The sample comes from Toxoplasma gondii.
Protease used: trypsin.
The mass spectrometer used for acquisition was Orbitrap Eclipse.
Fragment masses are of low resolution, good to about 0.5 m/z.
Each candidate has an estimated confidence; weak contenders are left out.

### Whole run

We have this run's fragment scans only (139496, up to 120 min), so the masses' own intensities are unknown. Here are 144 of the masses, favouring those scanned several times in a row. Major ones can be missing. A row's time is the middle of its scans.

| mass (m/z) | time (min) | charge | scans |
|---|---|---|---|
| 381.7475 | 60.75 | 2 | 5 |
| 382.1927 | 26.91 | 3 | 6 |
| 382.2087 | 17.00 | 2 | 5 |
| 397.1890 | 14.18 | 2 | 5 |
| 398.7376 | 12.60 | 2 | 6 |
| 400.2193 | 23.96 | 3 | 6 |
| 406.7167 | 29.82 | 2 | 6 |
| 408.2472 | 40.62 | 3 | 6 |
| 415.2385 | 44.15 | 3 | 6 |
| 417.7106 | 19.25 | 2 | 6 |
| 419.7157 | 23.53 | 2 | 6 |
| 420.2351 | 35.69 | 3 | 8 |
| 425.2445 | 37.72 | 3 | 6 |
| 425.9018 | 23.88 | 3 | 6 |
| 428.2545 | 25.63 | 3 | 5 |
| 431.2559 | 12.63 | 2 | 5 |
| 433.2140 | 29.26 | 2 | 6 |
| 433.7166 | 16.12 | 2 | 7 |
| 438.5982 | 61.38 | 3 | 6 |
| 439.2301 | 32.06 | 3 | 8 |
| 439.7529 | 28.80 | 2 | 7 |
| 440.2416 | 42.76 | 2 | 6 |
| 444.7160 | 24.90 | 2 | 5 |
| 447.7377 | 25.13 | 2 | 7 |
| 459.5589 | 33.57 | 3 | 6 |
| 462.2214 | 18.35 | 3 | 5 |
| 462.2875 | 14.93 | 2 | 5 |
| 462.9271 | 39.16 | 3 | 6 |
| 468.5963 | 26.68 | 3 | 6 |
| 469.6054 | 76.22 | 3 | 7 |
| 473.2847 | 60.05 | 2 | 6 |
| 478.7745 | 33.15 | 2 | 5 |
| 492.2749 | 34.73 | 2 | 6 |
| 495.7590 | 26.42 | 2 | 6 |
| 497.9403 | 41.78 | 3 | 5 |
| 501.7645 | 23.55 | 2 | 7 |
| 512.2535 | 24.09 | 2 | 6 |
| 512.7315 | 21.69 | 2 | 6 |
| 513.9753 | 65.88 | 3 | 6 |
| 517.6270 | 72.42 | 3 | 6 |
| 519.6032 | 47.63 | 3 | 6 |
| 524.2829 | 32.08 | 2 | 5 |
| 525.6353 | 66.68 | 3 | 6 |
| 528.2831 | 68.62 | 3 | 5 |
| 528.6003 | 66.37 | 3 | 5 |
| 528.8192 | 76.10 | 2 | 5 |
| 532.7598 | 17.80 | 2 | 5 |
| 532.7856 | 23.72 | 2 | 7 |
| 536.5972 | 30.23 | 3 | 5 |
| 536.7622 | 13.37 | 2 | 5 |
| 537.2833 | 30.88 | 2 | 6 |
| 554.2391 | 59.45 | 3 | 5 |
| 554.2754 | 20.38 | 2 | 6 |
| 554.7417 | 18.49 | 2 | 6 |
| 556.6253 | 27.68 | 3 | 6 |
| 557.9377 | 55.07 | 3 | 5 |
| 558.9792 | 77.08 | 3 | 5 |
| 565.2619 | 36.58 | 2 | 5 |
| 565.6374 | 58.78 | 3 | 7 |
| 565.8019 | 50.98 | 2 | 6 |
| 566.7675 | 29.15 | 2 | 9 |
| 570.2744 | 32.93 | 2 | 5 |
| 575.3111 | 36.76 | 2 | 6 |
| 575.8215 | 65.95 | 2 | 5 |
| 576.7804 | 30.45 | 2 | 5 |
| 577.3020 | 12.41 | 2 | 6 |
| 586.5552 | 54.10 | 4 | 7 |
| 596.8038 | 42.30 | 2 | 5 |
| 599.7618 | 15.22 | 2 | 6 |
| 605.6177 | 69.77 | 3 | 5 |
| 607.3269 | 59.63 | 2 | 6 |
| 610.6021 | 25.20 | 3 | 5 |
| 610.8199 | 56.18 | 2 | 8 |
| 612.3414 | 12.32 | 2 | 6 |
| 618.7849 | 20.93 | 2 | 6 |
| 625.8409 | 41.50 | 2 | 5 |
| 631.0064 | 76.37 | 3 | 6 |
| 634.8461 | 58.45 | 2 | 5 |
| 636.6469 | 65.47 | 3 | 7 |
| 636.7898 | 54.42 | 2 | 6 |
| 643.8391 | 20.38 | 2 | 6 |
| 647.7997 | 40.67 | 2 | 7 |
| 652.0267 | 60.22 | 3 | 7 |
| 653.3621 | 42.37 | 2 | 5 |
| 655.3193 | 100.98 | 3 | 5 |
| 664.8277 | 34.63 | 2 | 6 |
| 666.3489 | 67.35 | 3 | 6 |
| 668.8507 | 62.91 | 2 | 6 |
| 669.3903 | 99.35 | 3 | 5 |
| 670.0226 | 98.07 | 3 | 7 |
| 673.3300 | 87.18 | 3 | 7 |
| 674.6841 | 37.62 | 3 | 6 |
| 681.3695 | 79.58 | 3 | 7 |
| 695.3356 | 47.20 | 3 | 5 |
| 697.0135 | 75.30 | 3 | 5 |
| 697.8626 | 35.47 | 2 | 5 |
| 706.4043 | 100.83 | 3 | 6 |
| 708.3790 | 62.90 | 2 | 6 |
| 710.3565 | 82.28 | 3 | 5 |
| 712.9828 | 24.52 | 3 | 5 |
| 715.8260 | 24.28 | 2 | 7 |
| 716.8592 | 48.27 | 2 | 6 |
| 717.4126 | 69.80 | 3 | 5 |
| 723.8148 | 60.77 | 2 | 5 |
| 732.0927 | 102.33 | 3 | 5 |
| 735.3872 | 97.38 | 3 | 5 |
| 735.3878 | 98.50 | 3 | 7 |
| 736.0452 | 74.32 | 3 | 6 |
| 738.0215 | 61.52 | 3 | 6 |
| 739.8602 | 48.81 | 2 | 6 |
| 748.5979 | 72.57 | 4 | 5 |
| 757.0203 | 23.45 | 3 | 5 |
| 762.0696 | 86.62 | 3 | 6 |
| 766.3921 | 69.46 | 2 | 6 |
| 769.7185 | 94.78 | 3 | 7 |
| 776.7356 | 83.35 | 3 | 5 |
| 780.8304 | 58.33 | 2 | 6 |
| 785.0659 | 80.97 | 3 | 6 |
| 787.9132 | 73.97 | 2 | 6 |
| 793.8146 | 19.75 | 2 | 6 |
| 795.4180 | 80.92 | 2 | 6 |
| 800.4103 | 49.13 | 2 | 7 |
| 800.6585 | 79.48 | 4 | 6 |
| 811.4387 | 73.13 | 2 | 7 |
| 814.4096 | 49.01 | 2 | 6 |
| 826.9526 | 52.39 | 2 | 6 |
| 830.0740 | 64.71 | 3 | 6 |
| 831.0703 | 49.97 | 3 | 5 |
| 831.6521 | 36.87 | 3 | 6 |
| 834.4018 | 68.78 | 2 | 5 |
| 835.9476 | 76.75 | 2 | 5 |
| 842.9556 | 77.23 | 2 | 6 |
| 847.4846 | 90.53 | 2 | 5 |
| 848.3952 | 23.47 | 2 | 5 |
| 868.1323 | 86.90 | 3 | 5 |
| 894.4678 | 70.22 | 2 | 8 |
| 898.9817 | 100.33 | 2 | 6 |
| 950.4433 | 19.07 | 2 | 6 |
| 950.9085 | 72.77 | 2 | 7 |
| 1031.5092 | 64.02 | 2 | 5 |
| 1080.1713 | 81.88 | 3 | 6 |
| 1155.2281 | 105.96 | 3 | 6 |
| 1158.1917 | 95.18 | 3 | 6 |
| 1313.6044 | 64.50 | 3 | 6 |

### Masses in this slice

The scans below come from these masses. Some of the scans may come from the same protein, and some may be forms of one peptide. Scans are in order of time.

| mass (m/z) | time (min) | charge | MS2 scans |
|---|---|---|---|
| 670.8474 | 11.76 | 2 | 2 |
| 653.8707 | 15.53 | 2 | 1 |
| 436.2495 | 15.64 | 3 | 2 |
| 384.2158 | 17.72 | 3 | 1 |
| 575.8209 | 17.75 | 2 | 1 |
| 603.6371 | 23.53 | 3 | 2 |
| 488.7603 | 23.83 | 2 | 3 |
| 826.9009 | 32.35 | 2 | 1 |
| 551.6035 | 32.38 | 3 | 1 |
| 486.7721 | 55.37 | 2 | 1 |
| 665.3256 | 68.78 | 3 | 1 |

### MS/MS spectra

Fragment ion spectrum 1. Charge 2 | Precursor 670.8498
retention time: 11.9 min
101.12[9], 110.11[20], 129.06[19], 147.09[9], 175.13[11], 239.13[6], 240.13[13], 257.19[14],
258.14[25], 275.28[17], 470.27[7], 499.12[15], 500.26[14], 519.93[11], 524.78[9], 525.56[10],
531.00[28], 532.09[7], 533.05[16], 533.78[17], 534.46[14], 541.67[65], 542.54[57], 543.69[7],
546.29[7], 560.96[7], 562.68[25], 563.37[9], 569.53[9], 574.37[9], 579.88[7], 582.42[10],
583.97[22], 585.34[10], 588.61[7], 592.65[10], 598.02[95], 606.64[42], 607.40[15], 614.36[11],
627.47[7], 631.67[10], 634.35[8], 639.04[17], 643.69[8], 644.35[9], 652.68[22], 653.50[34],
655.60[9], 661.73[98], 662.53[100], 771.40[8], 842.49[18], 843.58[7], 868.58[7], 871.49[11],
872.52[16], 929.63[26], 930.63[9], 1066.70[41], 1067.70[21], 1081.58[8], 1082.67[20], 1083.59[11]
Likeliest peptide: EAIRDTGVSHQK
Confidence: secure
Protein: Rhoptry protein ROP9 (ROP9, S8F3X8)
Identified fragments:
147.09 y1
275.28 y2
499.12 y4
655.60 y6
871.49 y8
606.64 y11(2+)
470.27 b4
585.34 b5
842.49 b8
929.63 b9
1066.70 b10
257.19 y2-H2O
258.14 y2-NH3
661.73 p-H2O(2+)
110.11 imm. H
843.58 b8+i
930.63 b9+i
1067.70 b10+i

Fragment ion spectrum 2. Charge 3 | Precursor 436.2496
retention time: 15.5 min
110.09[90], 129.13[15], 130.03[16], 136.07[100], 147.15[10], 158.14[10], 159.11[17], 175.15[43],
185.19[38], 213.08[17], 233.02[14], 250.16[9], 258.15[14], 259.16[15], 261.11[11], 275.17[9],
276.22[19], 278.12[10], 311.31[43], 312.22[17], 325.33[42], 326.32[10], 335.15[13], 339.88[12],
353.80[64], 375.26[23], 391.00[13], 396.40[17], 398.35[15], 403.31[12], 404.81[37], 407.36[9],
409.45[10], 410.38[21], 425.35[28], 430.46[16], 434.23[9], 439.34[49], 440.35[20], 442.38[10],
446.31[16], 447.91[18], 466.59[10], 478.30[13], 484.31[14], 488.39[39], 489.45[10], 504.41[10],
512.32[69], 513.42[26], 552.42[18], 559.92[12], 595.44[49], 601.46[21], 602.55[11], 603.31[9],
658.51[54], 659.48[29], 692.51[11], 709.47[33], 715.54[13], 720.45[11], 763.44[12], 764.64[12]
Likeliest peptide: RGPSGGHGLLVTR
Confidence: secure
Protein: Uncharacterized protein (TGME49_224820, S8EU85)
Identified fragments:
175.15 y1
276.22 y2
375.26 y3
488.39 y4
601.46 y5
658.51 y6
311.31 b3
512.32 b6
325.33 b7(2+)
353.80 b8(2+)
410.38 b9(2+)
158.14 y1-NH3
259.16 y2-NH3
129.13 a1
398.35 b4 or y7(2+)
430.46 p-H2O(3+)
110.09 imm. H
489.45 y4+i
513.42 b6+i
602.55 y5+i
659.48 y6+i

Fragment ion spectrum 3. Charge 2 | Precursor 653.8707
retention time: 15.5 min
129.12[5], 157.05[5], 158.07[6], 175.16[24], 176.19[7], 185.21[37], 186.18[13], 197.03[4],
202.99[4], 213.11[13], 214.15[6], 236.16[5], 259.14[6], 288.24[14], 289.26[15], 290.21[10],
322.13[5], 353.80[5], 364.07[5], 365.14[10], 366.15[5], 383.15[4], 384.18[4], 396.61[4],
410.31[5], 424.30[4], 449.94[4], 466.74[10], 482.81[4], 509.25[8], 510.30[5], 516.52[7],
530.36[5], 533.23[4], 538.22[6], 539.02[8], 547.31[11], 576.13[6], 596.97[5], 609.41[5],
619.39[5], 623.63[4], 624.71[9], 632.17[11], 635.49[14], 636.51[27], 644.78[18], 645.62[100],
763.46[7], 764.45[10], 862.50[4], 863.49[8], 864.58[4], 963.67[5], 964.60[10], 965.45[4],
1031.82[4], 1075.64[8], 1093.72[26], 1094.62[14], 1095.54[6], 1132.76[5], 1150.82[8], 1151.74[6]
Likeliest peptide: RGPSGGHGLLVTR
Confidence: secure
Protein: Uncharacterized protein (TGME49_224820, S8EU85)
Identified fragments:
175.16 y1
1093.72 y11
547.31 y11(2+)
1150.82 y12
576.13 y12(2+)
466.74 b10(2+)
1031.82 b11
158.07 y1-NH3
259.14 y2-NH3
1075.64 y11-H2O
129.12 a1
644.78 p-H2O(2+)
1094.62 y11+i
1151.74 y12+i

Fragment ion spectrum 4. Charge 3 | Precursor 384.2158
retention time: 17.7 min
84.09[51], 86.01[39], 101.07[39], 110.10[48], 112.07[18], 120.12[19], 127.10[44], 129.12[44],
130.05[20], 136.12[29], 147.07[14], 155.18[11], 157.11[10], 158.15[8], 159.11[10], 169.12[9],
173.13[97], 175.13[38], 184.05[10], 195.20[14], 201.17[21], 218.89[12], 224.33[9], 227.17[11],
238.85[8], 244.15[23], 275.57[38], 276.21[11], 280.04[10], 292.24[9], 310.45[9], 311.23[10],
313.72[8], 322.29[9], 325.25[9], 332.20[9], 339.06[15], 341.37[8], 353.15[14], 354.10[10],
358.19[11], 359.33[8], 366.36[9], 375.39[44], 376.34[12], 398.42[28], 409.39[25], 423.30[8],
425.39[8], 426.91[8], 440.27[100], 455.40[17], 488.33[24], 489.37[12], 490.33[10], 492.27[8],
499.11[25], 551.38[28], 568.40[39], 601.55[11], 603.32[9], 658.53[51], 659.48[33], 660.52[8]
Relative to scan 2, the neutral mass is about 156.10 Da lighter. Recurring here: scan 2's y1, y2, y3, y4, y5 and y6. Moved by the same mass, divided by the ion's charge: that scan's b3 to 155.18 (b2 here), b8(2+) to 275.57 (b7(2+) here), b9(2+) to 332.20 (b8(2+) here).
Likeliest peptide: GPSGGHGLLVTR
Confidence: secure
Protein: Uncharacterized protein (TGME49_224820, S8EU85)
Identified fragments:
175.13 y1
276.21 y2
375.39 y3
488.33 y4
601.55 y5
658.53 y6
398.42 y7(2+)
426.91 y8(2+)
455.40 y9(2+)
499.11 y10(2+)
155.18 b2
275.57 b7(2+)
332.20 b8(2+)
157.11 y1-H2O
127.10 a2
86.01 imm. L/I
110.10 imm. H
376.34 y3+i

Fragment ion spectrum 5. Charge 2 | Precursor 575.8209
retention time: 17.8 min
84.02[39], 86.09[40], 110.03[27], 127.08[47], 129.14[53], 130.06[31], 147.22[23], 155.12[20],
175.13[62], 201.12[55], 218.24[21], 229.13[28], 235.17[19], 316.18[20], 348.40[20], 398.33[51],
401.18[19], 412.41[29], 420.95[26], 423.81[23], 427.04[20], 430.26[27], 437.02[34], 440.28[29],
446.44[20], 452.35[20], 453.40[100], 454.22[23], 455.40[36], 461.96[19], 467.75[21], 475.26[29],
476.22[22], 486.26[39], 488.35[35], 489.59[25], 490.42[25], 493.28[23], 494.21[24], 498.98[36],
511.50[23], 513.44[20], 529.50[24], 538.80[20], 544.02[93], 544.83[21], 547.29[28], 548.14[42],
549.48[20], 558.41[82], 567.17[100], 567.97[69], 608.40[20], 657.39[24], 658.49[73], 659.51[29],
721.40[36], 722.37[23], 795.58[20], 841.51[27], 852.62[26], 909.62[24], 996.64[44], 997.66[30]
Same neutral mass as scan 4, in a different charge state and at about the same time. Shared peaks include that scan's b2, y1, y4, y6, y7(2+), y8(2+), y9(2+) and y10(2+).
Likeliest peptide: GPSGGHGLLVTR
Confidence: secure
Protein: Uncharacterized protein (TGME49_224820, S8EU85)
Identified fragments:
175.13 y1
488.35 y4
658.49 y6
795.58 y7
398.33 y7(2+)
852.62 y8
427.04 y8(2+)
909.62 y9
455.40 y9(2+)
996.64 y10
498.98 y10(2+)
547.29 y11(2+)
155.12 b2
493.28 b6
475.26 b6-H2O
127.08 a2
567.17 p-H2O(2+)
86.09 imm. L/I
110.03 imm. H
659.51 y6+i
997.66 y10+i

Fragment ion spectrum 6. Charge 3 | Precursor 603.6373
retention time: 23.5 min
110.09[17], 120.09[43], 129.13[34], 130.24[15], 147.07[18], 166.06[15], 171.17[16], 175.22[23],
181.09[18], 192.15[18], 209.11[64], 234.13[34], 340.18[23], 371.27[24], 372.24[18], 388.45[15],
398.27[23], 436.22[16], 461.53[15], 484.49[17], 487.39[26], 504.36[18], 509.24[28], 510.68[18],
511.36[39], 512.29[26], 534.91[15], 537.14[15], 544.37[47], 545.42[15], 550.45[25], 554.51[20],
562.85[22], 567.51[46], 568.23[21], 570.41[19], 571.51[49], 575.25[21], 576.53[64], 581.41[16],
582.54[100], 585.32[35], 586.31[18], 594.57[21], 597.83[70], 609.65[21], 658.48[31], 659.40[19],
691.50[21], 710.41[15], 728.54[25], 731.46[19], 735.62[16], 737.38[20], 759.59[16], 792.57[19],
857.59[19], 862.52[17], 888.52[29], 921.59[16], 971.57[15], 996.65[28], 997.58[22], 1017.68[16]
Likeliest peptide: RGPSLFTEETM[Oxidation]GPSKR
Confidence: secure
Protein: Rhoptry protein ROP9 (ROP9, S8F3X8)
Identified fragments:
175.22 y1
487.39 y4
544.37 y5
691.50 y6
792.57 y7
921.59 y8
461.53 y8(2+)
576.53 y10(2+)
398.27 b4
511.36 b5
658.48 b6
759.59 b7
888.52 b8
1017.68 b9
509.24 b9(2+)
710.41 b13(2+)
567.51 y10-H2O(2+)
129.13 a1
731.46 a7
597.83 p-H2O(3+)
120.09 imm. F
545.42 y5+i

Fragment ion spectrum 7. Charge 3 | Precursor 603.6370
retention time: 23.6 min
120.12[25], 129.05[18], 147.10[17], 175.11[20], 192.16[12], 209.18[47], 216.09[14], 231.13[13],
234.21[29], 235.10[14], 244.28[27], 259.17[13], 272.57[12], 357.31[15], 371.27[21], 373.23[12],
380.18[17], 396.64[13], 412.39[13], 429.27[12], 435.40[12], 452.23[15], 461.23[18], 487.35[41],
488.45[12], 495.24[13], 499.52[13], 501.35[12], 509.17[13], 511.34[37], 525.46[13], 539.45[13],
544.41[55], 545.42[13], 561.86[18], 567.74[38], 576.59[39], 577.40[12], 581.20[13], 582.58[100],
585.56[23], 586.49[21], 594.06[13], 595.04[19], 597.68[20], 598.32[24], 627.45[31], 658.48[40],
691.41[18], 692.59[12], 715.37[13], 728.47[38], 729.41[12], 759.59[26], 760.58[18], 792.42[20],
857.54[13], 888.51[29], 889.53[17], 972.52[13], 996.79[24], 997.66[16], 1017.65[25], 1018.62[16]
The same precursor as scan 6 and at about the same time. The peaks in common include scan 6's b9(2+), y1, y4, y5, y6, y7, y8(2+) and y10(2+).
Likeliest peptide: RGPSLFTEETM[Oxidation]GPSKR
Confidence: secure
Protein: Rhoptry protein ROP9 (ROP9, S8F3X8)
Identified fragments:
175.11 y1
487.35 y4
244.28 y4(2+)
544.41 y5
691.41 y6
792.42 y7
461.23 y8(2+)
576.59 y10(2+)
511.34 b5
658.48 b6
759.59 b7
888.51 b8
1017.65 b9
509.17 b9(2+)
373.23 y3-NH3
380.18 b4-H2O or b7(2+)
120.12 imm. F
488.45 y4+i
545.42 y5+i
889.53 b8+i
1018.62 b9+i

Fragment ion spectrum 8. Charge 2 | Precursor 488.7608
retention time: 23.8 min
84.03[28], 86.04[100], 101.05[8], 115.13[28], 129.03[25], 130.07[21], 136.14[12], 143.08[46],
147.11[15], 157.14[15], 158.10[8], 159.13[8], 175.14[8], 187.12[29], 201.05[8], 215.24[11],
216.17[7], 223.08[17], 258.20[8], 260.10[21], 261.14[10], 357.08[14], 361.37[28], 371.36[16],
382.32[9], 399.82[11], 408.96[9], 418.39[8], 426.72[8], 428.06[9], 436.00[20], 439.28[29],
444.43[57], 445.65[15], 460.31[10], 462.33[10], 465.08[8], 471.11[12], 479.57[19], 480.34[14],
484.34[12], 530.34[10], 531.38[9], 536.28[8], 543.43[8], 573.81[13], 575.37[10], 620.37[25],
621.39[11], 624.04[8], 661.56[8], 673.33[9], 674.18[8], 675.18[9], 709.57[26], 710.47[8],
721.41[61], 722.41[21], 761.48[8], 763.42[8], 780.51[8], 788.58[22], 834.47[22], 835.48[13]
Likeliest peptide: AALTC[Carbamidomethyl]AEIK
Confidence: probable
Protein: Uncharacterized protein (TGME49_224820, S8EU85)
Identified fragments:
147.11 y1
260.10 y2
460.31 y4
620.37 y5
721.41 y6
361.37 y6(2+)
834.47 y7
143.08 b2
357.08 b4
129.03 y1-H2O
444.43 y8-H2O(2+)
115.13 a2
86.04 imm. L/I
621.39 y5+i
722.41 y6+i
835.48 y7+i

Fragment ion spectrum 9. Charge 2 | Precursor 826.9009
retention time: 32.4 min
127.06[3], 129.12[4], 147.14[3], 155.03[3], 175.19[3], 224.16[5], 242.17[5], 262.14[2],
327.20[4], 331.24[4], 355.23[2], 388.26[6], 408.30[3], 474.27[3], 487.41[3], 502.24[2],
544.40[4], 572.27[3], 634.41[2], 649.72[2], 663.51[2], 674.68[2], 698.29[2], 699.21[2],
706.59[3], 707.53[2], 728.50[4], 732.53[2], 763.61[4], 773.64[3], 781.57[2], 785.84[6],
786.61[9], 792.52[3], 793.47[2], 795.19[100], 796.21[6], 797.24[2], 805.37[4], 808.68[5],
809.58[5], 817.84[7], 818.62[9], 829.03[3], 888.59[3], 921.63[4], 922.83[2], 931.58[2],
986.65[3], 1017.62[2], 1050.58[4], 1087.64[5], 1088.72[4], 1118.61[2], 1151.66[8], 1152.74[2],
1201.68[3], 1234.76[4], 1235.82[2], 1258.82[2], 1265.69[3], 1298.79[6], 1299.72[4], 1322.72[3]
Against scan 7, this peptide measures about 156.10 Da lighter. Shared peaks include scan 7's y1, y4, y5 and y7. Moved by the same mass: scan 7's b5 to 355.23 (b4 here), b8 to 732.53 (b7 here).
Likeliest peptide: GPSLFTEETM[Oxidation]GPSKR
Confidence: secure
Protein: Rhoptry protein ROP9 (ROP9, S8F3X8)
Identified fragments:
175.19 y1
487.41 y4
544.40 y5
792.52 y7
921.63 y8
1050.58 y9
1151.66 y10
1298.79 y11
706.59 y12(2+)
242.17 b3
355.23 b4
732.53 b7
224.16 b3-H2O
1322.72 a13
1152.74 y10+i
1299.72 y11+i

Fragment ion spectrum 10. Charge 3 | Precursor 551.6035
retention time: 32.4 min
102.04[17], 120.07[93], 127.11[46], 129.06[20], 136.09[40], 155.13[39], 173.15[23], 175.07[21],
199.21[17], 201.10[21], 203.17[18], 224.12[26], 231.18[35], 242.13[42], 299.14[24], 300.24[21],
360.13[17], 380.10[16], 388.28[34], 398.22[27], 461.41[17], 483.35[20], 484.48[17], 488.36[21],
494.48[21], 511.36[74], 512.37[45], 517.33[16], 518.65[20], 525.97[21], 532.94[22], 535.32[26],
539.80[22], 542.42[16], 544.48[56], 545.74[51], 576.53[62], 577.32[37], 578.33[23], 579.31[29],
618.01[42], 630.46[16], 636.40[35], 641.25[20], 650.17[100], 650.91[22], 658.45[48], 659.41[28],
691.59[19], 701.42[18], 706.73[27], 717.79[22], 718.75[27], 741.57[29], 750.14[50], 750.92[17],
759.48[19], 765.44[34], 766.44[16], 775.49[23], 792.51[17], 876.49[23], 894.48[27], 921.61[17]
Relative to scan 7, the neutral mass is about 156.10 Da lighter. Shared peaks include that scan's b5, b6 and b7. Shifted by that mass: that scan's y5 to 388.28 (y4 here), y6 to 535.32 (y5 here), y7 to 636.40 (y6 here).
Likeliest peptide: RGPSLFTEETM[Oxidation]GPSK
Confidence: uncertain
Alternative assignments: GPSLFTEETM[Oxidation]GPSKR (uncertain)
The evidence is split between these peptides.
Identified fragments for the leading candidate:
388.28 y4
535.32 y5
636.40 y6
765.44 y7
894.48 y8
398.22 b4
511.36 b5
658.45 b6
759.48 b7
517.33 y5-H2O
701.42 b13-H2O(2+)
483.35 a5
630.46 a6
545.74 p-H2O(3+)
120.07 imm. F
766.44 y7+i

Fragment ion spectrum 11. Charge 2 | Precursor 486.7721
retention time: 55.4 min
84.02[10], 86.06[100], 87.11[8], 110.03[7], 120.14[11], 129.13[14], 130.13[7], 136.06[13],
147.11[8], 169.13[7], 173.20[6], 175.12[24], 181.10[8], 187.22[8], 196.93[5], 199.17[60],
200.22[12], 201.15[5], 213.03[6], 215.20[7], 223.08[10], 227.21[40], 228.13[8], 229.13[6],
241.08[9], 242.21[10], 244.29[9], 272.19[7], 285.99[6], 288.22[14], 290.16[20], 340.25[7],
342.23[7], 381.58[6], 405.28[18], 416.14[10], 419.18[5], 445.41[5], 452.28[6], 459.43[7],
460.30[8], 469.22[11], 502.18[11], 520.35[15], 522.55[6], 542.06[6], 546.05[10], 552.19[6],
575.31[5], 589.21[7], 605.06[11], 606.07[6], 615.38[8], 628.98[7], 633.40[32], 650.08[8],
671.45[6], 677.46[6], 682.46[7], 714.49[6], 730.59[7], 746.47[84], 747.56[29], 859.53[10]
Likeliest peptide: ILLLDDDR
Confidence: secure
Protein: Rhoptry protein ROP9 (ROP9, S8F3X8)
Identified fragments:
175.12 y1
290.16 y2
405.28 y3
520.35 y4
633.40 y5
746.47 y6
859.53 y7
227.21 b2
340.25 b3
272.19 y2-H2O
502.18 y4-H2O
615.38 y5-H2O
199.17 a2
747.56 y6+i

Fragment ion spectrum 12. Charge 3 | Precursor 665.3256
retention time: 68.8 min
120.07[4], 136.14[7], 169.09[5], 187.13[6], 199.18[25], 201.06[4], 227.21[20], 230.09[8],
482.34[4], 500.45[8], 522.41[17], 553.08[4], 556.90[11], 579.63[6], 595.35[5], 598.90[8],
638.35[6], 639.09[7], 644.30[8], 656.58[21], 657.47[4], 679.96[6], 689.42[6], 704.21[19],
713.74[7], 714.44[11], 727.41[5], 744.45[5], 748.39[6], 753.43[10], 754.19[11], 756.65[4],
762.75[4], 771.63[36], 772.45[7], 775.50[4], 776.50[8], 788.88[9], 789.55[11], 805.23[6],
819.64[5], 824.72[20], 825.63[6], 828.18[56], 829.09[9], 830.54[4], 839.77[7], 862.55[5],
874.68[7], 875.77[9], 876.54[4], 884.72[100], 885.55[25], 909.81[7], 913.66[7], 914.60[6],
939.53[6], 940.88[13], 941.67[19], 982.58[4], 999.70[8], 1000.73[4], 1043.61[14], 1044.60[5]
Likeliest peptide: ILLLDDDRANC[Carbamidomethyl]VNFC[Carbamidomethyl]R
Confidence: secure
Protein: Rhoptry protein ROP9 (ROP9, S8F3X8)
Identified fragments:
482.34 y3
598.90 y9(2+)
656.58 y10(2+)
713.74 y11(2+)
771.63 y12(2+)
828.18 y13(2+)
884.72 y14(2+)
940.88 y15(2+)
227.21 b2
830.54 b14(2+)
199.18 a2
120.07 imm. F

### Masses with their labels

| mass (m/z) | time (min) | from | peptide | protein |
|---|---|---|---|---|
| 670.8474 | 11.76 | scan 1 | EAIRDTGVSHQK | ROP9 |
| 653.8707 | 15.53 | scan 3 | RGPSGGHGLLVTR | Uncharacterized protein (S8EU85) |
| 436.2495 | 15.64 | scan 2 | RGPSGGHGLLVTR | Uncharacterized protein (S8EU85) |
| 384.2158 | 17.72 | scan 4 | GPSGGHGLLVTR | Uncharacterized protein (S8EU85) |
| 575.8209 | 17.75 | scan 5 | GPSGGHGLLVTR | Uncharacterized protein (S8EU85) |
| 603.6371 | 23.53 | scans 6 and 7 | RGPSLFTEETM[Oxidation]GPSKR | ROP9 |
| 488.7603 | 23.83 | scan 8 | AALTC[Carbamidomethyl]AEIK | Uncharacterized protein (S8EU85) |
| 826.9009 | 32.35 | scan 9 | GPSLFTEETM[Oxidation]GPSKR | ROP9 |
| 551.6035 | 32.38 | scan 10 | RGPSLFTEETM[Oxidation]GPSK (uncertain) | - |
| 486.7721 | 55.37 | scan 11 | ILLLDDDR | ROP9 |
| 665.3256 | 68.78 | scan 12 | ILLLDDDRANC[Carbamidomethyl]VNFC[Carbamidomethyl]R | ROP9 |

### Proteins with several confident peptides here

- Scans 1, 6, 7, 9, 11 and 12: 5 peptides of Rhoptry protein ROP9 (ROP9, S8F3X8). These scans cover residues 68-79, 124-139 and 308-323 of its 353 residues.
- Scans 2, 3, 4, 5 and 8: 3 peptides of Uncharacterized protein (TGME49_224820, S8EU85). These scans cover residues 218-230 and 301-309 of its 340 residues.